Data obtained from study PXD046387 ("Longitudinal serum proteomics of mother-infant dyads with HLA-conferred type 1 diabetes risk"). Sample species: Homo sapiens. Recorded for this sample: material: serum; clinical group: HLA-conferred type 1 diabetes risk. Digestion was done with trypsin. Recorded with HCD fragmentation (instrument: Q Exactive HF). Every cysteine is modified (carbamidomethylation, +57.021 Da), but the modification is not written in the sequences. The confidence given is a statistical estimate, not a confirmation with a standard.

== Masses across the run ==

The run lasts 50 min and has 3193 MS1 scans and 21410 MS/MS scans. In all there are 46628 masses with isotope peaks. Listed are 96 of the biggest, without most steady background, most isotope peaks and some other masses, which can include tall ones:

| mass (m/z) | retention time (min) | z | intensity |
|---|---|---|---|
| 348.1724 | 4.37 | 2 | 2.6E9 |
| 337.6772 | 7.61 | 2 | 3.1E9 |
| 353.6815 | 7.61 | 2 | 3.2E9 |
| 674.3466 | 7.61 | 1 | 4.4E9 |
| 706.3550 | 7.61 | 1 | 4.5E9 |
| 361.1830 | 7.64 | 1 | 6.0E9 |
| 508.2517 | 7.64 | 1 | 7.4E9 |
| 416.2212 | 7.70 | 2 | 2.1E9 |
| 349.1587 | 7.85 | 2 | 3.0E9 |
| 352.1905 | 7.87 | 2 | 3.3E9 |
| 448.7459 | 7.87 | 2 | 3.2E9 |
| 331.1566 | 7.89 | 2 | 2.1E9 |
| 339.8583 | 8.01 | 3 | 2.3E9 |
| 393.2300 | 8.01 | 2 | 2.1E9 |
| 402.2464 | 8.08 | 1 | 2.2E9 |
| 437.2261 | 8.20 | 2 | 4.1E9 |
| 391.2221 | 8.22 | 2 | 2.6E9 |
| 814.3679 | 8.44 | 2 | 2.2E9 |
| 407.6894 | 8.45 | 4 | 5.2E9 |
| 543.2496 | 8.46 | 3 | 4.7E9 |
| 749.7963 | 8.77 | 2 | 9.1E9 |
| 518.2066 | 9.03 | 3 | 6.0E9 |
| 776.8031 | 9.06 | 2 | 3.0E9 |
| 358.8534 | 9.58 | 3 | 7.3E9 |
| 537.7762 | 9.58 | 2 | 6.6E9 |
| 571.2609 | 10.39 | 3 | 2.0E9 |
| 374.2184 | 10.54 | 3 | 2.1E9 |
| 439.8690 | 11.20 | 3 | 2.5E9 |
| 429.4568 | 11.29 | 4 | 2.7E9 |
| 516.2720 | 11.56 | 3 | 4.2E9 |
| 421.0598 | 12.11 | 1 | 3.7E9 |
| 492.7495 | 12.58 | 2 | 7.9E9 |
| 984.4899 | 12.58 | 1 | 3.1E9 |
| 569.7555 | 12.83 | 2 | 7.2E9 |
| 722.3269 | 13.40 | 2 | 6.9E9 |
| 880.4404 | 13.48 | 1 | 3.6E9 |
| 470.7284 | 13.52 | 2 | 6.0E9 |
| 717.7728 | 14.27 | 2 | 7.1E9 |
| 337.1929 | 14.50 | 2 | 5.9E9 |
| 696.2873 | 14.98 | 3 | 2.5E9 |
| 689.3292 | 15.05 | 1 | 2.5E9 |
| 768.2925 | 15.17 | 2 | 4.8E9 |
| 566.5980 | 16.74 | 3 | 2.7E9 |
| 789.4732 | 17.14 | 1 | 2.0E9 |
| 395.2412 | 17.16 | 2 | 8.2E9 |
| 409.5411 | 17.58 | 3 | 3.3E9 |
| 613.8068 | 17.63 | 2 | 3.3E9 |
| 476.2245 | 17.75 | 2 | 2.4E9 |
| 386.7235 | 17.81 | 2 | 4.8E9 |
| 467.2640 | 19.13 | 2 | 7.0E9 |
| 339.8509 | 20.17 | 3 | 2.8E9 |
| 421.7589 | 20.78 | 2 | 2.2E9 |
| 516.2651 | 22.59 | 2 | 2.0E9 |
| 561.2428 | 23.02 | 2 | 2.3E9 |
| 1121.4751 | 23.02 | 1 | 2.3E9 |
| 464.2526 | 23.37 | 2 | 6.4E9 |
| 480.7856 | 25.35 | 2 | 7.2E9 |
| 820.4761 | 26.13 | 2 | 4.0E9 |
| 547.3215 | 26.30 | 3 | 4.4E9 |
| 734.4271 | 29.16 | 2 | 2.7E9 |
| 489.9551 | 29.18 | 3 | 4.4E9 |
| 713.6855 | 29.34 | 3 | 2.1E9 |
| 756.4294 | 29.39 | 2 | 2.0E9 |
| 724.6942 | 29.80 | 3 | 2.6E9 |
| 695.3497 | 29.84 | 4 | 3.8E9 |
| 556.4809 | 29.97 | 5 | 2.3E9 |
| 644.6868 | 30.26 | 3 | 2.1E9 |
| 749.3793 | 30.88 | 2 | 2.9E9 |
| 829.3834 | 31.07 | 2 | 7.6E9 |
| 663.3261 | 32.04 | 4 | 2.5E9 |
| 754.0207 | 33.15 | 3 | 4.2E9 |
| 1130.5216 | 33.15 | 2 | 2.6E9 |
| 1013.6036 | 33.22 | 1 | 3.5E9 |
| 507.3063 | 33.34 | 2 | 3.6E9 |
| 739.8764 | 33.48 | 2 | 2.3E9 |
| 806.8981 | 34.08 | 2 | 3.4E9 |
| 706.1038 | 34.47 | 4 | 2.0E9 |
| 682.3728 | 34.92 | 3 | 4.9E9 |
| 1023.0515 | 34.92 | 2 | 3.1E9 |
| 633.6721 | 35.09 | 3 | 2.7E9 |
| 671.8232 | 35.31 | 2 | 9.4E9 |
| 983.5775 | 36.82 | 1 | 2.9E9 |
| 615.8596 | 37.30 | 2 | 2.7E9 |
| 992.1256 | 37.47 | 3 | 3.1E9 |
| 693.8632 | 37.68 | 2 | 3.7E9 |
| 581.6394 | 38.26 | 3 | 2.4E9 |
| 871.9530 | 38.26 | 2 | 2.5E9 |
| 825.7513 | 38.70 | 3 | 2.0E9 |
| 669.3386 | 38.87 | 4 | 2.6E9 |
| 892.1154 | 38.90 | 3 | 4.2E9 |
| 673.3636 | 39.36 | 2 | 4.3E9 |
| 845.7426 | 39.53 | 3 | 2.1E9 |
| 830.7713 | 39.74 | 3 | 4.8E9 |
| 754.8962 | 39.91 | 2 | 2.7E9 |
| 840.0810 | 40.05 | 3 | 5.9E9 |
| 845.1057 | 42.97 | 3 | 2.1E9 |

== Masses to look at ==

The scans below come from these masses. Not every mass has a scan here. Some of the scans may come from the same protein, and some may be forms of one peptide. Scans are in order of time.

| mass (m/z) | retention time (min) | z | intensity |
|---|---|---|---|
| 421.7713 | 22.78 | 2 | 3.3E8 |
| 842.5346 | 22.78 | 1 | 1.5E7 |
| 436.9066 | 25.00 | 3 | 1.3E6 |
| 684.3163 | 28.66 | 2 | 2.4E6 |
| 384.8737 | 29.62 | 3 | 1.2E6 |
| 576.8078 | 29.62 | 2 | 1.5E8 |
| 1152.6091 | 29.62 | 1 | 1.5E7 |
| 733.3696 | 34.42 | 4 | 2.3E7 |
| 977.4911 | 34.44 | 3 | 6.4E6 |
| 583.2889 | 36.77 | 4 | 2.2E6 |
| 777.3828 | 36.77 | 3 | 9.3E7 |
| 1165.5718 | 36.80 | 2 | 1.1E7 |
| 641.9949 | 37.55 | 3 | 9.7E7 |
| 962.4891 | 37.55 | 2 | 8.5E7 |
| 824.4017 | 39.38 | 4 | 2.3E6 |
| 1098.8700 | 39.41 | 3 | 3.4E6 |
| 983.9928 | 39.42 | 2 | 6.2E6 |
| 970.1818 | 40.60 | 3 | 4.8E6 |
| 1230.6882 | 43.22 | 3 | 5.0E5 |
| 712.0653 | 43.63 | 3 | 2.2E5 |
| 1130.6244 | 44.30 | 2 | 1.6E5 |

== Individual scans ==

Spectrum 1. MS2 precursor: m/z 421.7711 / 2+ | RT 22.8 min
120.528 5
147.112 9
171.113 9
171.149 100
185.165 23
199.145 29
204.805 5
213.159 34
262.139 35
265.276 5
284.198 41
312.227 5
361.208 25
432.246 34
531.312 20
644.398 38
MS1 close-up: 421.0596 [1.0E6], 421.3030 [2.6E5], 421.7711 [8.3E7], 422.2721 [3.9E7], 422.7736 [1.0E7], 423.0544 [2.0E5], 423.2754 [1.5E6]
Plausible peptides: {"VVLVAVDK": 0.99}
Source protein: Complement C3 (C3, P01024)
Peaks accounted for: a2 (171.149), internal-LVA (284.198), y6 (644.398), y2 (262.139), y4 (432.246), internal-VL (213.159), b2 (199.145), y3 (361.208), internal-VL-CO (185.165), y5 (531.312), y1 (147.112), internal-VA (171.113), b3 (312.227)

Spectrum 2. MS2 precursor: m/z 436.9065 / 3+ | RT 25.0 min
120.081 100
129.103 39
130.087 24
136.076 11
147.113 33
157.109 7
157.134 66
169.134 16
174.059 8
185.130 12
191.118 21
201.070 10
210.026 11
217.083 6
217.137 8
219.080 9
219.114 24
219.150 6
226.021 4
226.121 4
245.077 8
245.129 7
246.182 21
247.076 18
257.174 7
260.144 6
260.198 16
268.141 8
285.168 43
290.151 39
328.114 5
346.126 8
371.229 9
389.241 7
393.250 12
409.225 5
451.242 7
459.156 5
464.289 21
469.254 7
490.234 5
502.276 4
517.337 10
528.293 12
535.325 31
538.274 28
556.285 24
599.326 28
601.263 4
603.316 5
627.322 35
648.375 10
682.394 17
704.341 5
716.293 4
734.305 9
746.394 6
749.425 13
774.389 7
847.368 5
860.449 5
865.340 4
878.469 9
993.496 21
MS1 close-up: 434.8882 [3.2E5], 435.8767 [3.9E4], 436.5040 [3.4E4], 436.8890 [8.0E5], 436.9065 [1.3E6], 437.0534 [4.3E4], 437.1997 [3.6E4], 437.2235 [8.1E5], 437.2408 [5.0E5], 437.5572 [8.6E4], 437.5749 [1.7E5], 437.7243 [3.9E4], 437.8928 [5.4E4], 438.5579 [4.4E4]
Plausible peptides: {"RQPSSAFAAFVK": 0.99}
Source protein: Complement C3 (C3, P01024)
Peaks accounted for: immonium F (120.081), b2 (285.168), y1-H2O (129.103), internal-AFA (290.151), b6 (627.322), y1 (147.113), y5 (535.325), b5-H2O (538.274), a6 (599.326), b5 (556.285), internal-AF (219.114), y1-NH3 (130.087), y2 (246.182), y4 (464.289), internal-AF-CO (191.118), y6 (682.394), a5 (528.293), y3 (393.250), b2-NH3 (268.141), a2 (257.174), b4-H2O (451.242), b4 (469.254), b7 (774.389), a7 (746.394), internal-PSSAF (490.234), internal-QP (226.121)

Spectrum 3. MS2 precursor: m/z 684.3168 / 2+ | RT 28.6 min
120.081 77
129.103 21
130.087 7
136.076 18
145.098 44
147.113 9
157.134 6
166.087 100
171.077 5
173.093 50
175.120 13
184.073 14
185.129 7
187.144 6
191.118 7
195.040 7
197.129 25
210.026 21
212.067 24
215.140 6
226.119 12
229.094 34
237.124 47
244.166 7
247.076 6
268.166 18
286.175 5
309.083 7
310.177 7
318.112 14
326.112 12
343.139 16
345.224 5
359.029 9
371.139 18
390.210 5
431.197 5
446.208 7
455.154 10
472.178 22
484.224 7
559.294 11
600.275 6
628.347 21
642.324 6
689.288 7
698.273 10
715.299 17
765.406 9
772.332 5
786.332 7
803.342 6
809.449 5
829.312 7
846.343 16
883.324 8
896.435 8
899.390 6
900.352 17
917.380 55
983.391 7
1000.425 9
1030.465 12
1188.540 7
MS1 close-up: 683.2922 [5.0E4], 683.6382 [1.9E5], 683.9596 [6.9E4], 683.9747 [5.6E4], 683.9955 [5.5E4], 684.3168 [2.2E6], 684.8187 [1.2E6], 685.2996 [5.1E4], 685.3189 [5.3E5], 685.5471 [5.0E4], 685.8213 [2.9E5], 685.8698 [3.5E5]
Plausible peptides: {"NNNEKDMALTAF": 0.99}
Source protein: Complement C3 (C3, P01024)
Peaks accounted for: y1 (166.087), immonium F (120.081), b8 (917.380), internal-TA (173.093), y2 (237.124), internal-TA-CO (145.098), b2 (229.094), internal-LT-H2O (197.129), b2-NH3 (212.067), b4 (472.178), internal-ALT-H2O (268.166), b6 (715.299), b8-NH3 (900.352), b7 (846.343), b3 (343.139), internal-DMA (318.112), b9 (1030.465), b3-NH3 (326.112), b6-NH3 (698.273), b4-NH3 (455.154), internal-AL (185.129), b7-NH3 (829.312), internal-KDMA (446.208), internal-DM (247.076), internal-LT-CO (187.144), internal-LT (215.140), internal-AL-CO (157.134), b5 (600.275), internal-ALT (286.175), internal-DMAL (431.197)

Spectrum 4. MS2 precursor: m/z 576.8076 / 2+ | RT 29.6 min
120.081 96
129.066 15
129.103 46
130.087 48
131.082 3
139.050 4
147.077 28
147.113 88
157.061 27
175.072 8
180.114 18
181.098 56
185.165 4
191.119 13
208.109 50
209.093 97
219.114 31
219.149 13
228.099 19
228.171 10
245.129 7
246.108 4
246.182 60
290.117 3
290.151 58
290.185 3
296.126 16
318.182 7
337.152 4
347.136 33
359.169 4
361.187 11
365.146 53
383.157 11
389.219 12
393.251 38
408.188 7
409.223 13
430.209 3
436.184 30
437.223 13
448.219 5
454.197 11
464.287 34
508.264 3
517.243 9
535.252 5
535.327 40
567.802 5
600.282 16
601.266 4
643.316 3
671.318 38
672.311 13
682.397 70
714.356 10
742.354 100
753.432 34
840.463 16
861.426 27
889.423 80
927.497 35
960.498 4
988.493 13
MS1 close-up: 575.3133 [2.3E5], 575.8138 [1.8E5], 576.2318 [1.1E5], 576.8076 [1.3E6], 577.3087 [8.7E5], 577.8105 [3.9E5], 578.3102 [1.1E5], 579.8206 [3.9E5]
Compared with scan 2, the neutral mass is about 156.10 Da lighter. Recurring here: that scan's y1, y2, y3, y4, y5 and y6.
Plausible peptides: {"QPSSAFAAFVK": 0.99}
Source protein: Complement C3 (C3, P01024)
Peaks accounted for: b8-H2O (742.354), b2-NH3 (209.093), immonium F (120.081), y1 (147.113), b9-H2O (889.423), y6 (682.397), y2 (246.182), internal-AFA (290.151), b2-H2O (208.109), y1-NH3 (130.087), y1-H2O (129.103), y5 (535.327), y3 (393.251), b7-H2O (671.318), y9 (927.497), y4 (464.287), y7 (753.432), internal-AF (219.114), internal-SS-CO (147.077), internal-SS-H2O (157.061), internal-SSA-H2O (228.099), y8 (840.463), b6-H2O (600.282), b3-NH3 (296.126), internal-FAAF (437.223), b10-H2O (988.493), internal-AF-CO (191.119), internal-AAFV (389.219), b4-NH3 (383.157), b5-NH3 (454.197), internal-AFAA (361.187), y2-H2O (228.171), internal-SS (175.072), internal-AFV (318.182), precursor-H2O++ (567.802), b6-NH3 (601.266), internal-SSA (246.108)

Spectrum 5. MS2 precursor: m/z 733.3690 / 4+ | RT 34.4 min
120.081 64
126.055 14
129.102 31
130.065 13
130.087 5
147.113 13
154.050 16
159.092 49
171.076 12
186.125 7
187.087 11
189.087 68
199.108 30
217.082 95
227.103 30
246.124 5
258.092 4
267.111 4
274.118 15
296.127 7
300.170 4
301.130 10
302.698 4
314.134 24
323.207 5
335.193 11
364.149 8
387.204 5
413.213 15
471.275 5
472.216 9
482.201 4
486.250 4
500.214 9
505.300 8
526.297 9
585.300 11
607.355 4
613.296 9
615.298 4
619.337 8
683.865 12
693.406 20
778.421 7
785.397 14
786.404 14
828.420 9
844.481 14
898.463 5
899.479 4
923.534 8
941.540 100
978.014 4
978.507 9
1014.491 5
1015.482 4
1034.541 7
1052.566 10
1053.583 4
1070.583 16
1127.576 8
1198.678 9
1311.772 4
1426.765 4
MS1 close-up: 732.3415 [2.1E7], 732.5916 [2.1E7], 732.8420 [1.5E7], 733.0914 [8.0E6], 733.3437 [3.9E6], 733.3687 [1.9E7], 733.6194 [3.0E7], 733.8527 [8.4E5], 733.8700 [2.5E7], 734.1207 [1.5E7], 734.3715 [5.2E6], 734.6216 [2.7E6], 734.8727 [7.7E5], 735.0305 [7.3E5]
Plausible peptides: {"SEFPESWLWNVEDLKEPPKNGISTK": 0.99}
Source protein: Complement C3 (C3, P01024)
Peaks accounted for: y9 (941.540), b2 (217.082), a2 (189.087), immonium F (120.081), y3-H2O++ (159.092), y1-H2O (129.102), internal-PE-CO (199.108), internal-PE (227.103), internal-PES (314.134), y10 (1070.583), internal-SW (274.118), y8 (844.481), y1 (147.113), y3 (335.193), internal-WN (301.130), y10-H2O (1052.566), internal-PESW (500.214), internal-PESWL (613.296), y11 (1198.678), y6 (619.337), y19++ (1127.576), b3 (364.149), y9-H2O (923.534), y5 (505.300), y18++ (1034.541), y14++ (778.421), y1-NH3 (130.087), y9++ (471.275), internal-SW-CO (246.124), internal-SWL (387.204), internal-PPK (323.207), y17++ (978.014), y12 (1311.772), internal-WL (300.170), internal-PPKNGI (607.355), internal-WLW (486.250), y13 (1426.765)

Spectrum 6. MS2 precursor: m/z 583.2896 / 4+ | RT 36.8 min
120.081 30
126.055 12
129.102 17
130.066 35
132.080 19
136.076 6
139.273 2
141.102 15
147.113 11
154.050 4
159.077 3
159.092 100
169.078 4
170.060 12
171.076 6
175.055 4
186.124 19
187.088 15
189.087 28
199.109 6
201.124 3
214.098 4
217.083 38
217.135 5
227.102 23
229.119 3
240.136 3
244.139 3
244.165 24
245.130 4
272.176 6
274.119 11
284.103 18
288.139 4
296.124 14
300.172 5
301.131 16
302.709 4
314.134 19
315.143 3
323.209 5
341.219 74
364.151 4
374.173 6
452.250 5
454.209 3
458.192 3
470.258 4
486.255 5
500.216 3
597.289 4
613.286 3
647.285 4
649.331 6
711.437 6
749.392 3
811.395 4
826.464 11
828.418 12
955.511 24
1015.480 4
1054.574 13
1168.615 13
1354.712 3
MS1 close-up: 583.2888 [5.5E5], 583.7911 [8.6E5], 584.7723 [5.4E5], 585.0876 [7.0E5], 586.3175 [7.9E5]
Compared with scan 5, this peptide measures about 600.32 Da lighter. The peaks in common include scan 5's b2, b3 and y1. Shifted by that mass: scan 5's y8 to 244.165 (y2 here), y9 to 341.219 (y3 here), y10 to 470.258 (y4 here), y13 to 826.464 (y7 here).
Plausible peptides: {"SEFPESWLWNVEDLKEPPK": 0.99}
Source protein: Complement C3 (C3, P01024)
Peaks accounted for: immonium W (159.092), y3 (341.219), b2 (217.083), immonium F (120.081), a2 (189.087), y2 (244.165), y8 (955.511), internal-PE (227.102), internal-PES (314.134), y1-H2O (129.102), internal-WN (301.131), internal-PES-H2O (296.124), y9 (1054.574), y10 (1168.615), internal-SW (274.119), y1 (147.113), y7 (826.464), internal-PE-CO (199.109), y6 (711.437), internal-EFP (374.173), internal-WL-CO (272.176), y3-H2O (323.209), internal-FP-CO (217.135), internal-EDLK (486.255), y4-H2O (452.250), internal-WL (300.172), b3 (364.151), internal-FP (245.130), y4 (470.258), internal-VE (229.119), internal-PESW (500.216), y11 (1354.712), internal-VE-CO (201.124)

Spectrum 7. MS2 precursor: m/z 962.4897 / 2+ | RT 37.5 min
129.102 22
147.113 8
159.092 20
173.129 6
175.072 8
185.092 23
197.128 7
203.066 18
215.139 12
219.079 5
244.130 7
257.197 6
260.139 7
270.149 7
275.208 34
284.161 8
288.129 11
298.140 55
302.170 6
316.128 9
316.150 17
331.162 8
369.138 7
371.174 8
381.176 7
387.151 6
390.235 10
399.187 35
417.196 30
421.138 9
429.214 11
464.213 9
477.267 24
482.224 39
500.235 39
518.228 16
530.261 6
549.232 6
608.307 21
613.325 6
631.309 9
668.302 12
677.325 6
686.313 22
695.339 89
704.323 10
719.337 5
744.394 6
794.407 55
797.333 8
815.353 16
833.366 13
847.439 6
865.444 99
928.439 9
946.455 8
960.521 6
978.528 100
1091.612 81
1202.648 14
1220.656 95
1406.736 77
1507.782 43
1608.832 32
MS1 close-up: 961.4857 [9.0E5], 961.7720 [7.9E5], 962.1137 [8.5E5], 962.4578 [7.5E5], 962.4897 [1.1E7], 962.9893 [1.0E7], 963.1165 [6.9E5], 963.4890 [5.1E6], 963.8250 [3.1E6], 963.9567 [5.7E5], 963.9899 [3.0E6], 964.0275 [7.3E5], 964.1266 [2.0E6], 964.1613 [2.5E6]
Plausible peptides: {"DSITTWEILAVSMSDKK": 0.99}
Source protein: Complement C3 (C3, P01024)
Peaks accounted for: y9 (978.528), y8 (865.444), y11 (1220.656), y6 (695.339), y10 (1091.612), y12 (1406.736), b3-H2O (298.140), y7 (794.407), y13 (1507.782), b5-H2O (500.235), b4-H2O (399.187), y2 (275.208), y14 (1608.832), b4 (417.196), y4 (477.267), b6-H2O (686.313), y1-H2O (129.102), y5 (608.307), immonium W (159.092), b2 (203.066), b3 (316.150), internal-TTWE (518.228), b7-H2O (815.353), y11-H2O (1202.648), b7 (833.366), internal-IT (215.139), internal-WEI (429.214), b6 (704.323), y3 (390.235), internal-SMSD (421.138), b8-H2O (928.439), internal-WE (316.128), b8 (946.455), internal-SDK (331.162), a2 (175.072), y1 (147.113), internal-SIT-H2O (284.161), internal-IT-H2O (197.128), internal-DK (244.130), y8-H2O (847.439), y6-H2O (677.325), y2-H2O (257.197), internal-SIT (302.170), y9-H2O (960.521), internal-TWEI (530.261), internal-SM (219.079)

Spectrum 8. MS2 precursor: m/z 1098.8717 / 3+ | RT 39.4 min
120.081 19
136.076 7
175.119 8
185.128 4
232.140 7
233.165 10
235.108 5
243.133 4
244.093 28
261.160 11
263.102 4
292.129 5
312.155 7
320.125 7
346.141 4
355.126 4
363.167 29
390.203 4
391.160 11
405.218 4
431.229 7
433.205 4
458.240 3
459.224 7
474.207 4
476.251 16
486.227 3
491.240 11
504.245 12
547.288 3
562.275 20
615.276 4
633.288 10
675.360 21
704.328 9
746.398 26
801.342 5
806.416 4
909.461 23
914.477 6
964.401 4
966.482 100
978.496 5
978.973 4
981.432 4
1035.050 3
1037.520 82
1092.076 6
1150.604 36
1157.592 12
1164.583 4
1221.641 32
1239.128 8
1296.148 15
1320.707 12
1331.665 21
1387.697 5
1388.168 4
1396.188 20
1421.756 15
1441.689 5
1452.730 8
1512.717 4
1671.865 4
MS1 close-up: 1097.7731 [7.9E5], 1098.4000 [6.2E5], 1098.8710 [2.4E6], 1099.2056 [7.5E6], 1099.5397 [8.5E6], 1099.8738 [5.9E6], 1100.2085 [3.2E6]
Plausible peptides: {"AGDFLEANYMNLQRSYTVAIAGYALAQMGR": 0.99}
Source protein: Complement C3 (C3, P01024)
Peaks accounted for: y9 (966.482), y10 (1037.520), y11 (1150.604), y12 (1221.641), a4 (363.167), b3 (244.093), y7 (746.398), y8 (909.461), y6 (675.360), y24++ (1331.665), y25++ (1396.188), y5 (562.275), immonium F (120.081), a5 (476.251), y23++ (1296.148), y14 (1421.756), y13 (1320.707), y21++ (1157.592), b5 (504.245), b4 (391.160), y4 (491.240), internal-FL (261.160), b6 (633.288), internal-FL-CO (233.165), b7 (704.328), y22++ (1239.128), y26++ (1452.730), y1 (175.119), internal-GDF (320.125), immonium Y (136.076), y2 (232.140), y20++ (1092.076), y17++ (914.477), b8-NH3 (801.342), internal-YA (235.108), internal-AGY (292.129), internal-GDFL (433.205), internal-LE (243.133), b9 (981.432), internal-AI (185.128), internal-FLE (390.203), b6-H2O (615.276), internal-DF (263.102), y16 (1671.865), b9-NH3 (964.401), y19++ (1035.050)

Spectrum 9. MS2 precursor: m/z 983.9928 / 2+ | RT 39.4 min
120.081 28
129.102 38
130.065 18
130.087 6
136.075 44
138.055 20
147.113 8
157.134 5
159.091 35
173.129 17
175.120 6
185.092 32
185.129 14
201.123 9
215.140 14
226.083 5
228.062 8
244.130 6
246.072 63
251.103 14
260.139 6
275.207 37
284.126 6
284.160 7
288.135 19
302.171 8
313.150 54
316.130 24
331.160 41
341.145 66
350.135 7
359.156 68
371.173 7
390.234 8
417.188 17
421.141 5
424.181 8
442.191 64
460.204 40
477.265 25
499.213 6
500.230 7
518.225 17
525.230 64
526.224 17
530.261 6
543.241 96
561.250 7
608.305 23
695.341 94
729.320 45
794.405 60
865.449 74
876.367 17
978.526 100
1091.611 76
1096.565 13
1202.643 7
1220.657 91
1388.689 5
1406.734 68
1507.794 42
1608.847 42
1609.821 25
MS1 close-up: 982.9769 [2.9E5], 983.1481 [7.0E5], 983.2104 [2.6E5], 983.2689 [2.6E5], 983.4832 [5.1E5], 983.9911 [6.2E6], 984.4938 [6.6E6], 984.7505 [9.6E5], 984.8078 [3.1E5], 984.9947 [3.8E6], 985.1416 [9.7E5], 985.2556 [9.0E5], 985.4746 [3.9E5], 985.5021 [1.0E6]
Relative to scan 7, this peptide measures about 43.01 Da heavier. Recurring here: scan 7's y7, y8, y9, y10, y11, y12, y13 and y14. Moved by the same mass: that scan's b2 to 246.072, b3 to 359.156, b4 to 460.204, b7 to 876.367.
Plausible peptides: {"(carb)-DSITTWEILAVSMSDKK": 0.90}
Source protein: Complement C3 (C3, P01024)
Peaks accounted for: y9 (978.526), b5-H2O (543.241), y6 (695.341), y11 (1220.657), y10 (1091.611), y8 (865.449), b3 (359.156), y12 (1406.734), b3-H2O (341.145), b4-H2O (442.191), b2 (246.072), y7 (794.405), b6-H2O (729.320), y14 (1608.847), y13 (1507.794), a3 (331.160), b4 (460.204), y1-H2O (129.102), y2 (275.207), immonium W (159.091), y4 (477.265), internal-WE (316.130), y5 (608.305), internal-TW (288.135), b7 (876.367), internal-TTWE (518.225), internal-SI-CO (173.129), internal-LA (185.129), internal-IT (215.140), internal-SI (201.123), y3 (390.234), b2-H2O (228.062), internal-SIT (302.171), y1 (147.113), internal-SIT-H2O (284.160), y11-H2O (1202.643), b5 (561.250), internal-TW-CO (260.139), internal-TWEI (530.261), internal-DK (244.130), y1-NH3 (130.087), internal-SMSD (421.141), internal-LA-CO (157.134)

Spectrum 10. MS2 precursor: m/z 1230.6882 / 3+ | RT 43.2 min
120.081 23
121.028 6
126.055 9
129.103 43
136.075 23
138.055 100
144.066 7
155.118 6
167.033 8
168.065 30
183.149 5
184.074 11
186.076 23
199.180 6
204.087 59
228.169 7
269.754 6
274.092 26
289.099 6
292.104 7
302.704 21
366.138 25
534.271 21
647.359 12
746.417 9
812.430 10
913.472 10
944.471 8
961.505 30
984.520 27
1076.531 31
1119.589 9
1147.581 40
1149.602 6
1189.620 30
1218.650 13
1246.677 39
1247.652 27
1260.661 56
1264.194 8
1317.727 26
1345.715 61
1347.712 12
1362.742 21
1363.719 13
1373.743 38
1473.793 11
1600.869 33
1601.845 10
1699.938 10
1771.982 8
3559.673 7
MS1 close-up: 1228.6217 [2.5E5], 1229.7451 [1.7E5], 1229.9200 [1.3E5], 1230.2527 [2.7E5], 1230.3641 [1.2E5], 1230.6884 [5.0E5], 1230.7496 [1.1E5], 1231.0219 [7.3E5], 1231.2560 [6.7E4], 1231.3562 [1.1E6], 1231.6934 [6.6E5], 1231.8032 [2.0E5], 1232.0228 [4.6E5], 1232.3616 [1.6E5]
Plausible peptides: {"RAPSTWLTAYVVKVFSLAVNLIAIDSQVLCGAVK": 0.99}
Source protein: Complement C3 (C3, P01024)
Peaks accounted for: b12 (1345.715), y12 (1260.661), y1-H2O (129.103), b10 (1147.581), b11 (1246.677), y13 (1373.743), y15 (1600.869), y10 (1076.531), y11 (1189.620), y9 (961.505), b9 (984.520), a12 (1317.727), immonium Y (136.075), immonium F (120.081), y5 (534.271), a11 (1218.650), y6 (647.359), b13 (1473.793), y16 (1699.938), b7 (812.430), b8 (913.472), y7 (746.417), a10 (1119.589), y9-NH3 (944.471), y2-H2O (228.169)

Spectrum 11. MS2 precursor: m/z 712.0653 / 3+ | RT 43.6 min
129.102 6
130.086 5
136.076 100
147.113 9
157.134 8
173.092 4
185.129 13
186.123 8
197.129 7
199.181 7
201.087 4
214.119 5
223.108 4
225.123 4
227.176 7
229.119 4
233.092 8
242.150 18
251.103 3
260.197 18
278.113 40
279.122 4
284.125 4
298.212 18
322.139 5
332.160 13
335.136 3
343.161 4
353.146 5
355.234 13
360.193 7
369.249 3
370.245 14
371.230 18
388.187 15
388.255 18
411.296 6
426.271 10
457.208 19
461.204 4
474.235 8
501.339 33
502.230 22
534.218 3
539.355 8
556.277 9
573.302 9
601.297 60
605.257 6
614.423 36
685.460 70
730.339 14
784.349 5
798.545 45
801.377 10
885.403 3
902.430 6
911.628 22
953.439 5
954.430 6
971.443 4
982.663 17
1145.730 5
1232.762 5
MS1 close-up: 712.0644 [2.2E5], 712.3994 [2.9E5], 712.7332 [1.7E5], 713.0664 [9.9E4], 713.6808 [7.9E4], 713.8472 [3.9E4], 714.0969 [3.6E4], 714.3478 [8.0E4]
Plausible peptides: {"(pyro)-QLYNVEATSYALLALLQLK": 0.99}
Source protein: Complement C3 (C3, P01024)
Peaks accounted for: immonium Y (136.076), y6 (685.460), b5 (601.297), y7 (798.545), internal-YN (278.113), y5 (614.423), y4 (501.339), y8 (911.628), b4 (502.230), y2 (260.197), internal-ALL (298.212), y3-NH3 (371.230), y3 (388.255), internal-LQ (242.150), y9 (982.663), b3 (388.187), y3-H2O (370.245), b6 (730.339), internal-LLQ (355.234), internal-AL (185.129), b7 (801.377), internal-ALLQ (426.271), a5 (573.302), y1 (147.113), a4 (474.235), internal-NV-CO (186.123), internal-AL-CO (157.134), internal-SY-H2O (233.092), internal-LL-CO (199.181), a2 (197.129), a3 (360.193), internal-LL (227.176), b8 (902.430), y1-H2O (129.102), internal-LLAL (411.296), b7-NH3 (784.349), internal-NV (214.119), y10 (1145.730), y11 (1232.762), y1-NH3 (130.086), internal-SYA (322.139), b9-H2O (971.443), internal-VE (229.119), internal-AT (173.092), internal-EA (201.087), internal-NVE (343.161), internal-SY-CO (223.108), b2 (225.123), b8-NH3 (885.403), internal-ALLA (369.249), internal-SY (251.103)

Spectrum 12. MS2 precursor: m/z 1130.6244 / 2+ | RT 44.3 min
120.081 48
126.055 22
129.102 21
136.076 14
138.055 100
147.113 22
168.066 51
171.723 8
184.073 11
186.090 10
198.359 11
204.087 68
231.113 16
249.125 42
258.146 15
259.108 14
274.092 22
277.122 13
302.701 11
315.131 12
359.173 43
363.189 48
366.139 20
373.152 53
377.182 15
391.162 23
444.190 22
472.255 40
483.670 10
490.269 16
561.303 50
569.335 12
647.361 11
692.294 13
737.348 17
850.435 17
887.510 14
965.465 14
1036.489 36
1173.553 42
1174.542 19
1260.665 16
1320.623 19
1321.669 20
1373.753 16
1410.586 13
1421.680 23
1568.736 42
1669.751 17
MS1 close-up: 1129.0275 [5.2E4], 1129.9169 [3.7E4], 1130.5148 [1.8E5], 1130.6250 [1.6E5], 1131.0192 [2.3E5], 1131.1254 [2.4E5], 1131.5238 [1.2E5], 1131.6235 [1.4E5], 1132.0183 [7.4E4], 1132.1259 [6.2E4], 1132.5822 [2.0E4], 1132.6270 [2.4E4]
Plausible peptides: {"(carb)-VFSLAVNLIAIDSQVLCGAVK": 0.40}
Source protein: Complement C3 (C3, P01024), if the peptide is right
Peaks accounted for: b5 (561.303), immonium F (120.081), b3-H2O (359.173), b4-H2O (472.255), y1 (147.113), y1-H2O (129.102), y12 (1260.665), b4 (490.269), y13 (1373.753), b3 (377.182), b8 (887.510), y6 (647.361)

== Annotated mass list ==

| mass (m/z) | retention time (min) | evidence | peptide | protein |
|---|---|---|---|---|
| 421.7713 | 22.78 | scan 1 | VVLVAVDK | C3 |
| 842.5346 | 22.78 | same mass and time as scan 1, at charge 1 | VVLVAVDK | C3 |
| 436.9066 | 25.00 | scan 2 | RQPSSAFAAFVK | C3 |
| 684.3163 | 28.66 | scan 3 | NNNEKDMALTAF | C3 |
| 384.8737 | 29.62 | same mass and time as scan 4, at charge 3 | QPSSAFAAFVK | C3 |
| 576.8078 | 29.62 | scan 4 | QPSSAFAAFVK | C3 |
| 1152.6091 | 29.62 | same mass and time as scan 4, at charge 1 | QPSSAFAAFVK | C3 |
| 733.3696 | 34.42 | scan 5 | SEFPESWLWNVEDLKEPPKNGISTK | C3 |
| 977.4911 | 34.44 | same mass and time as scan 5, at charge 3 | SEFPESWLWNVEDLKEPPKNGISTK | C3 |
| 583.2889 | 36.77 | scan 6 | SEFPESWLWNVEDLKEPPK | C3 |
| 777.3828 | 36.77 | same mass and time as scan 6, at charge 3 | SEFPESWLWNVEDLKEPPK | C3 |
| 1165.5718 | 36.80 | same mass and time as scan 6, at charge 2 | SEFPESWLWNVEDLKEPPK | C3 |
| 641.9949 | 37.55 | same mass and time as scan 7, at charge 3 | DSITTWEILAVSMSDKK | C3 |
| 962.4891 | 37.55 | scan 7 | DSITTWEILAVSMSDKK | C3 |
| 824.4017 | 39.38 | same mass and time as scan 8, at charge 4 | AGDFLEANYMNLQRSYTVAIAGYALAQMGR | C3 |
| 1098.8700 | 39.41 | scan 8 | AGDFLEANYMNLQRSYTVAIAGYALAQMGR | C3 |
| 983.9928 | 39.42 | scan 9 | (carb)-DSITTWEILAVSMSDKK | C3 |
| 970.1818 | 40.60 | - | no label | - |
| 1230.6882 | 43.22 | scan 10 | RAPSTWLTAYVVKVFSLAVNLIAIDSQVLCGAVK | C3 |
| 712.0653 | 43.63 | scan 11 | (pyro)-QLYNVEATSYALLALLQLK | C3 |
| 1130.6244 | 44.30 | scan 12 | (carb)-VFSLAVNLIAIDSQVLCGAVK (only a guess) | C3, if the peptide is right |

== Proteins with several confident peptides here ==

- Scans 1, 2, 3, 4, 5, 6, 7, 8, 9, 10 and 11: 10 peptides of Complement C3 (C3, P01024). These scans cover residues 593-600, 765-789, 797-813, 1060-1105, 1135-1146, 1172-1201 and 1226-1244 of its 1663 residues. Scan 12 may belong here too.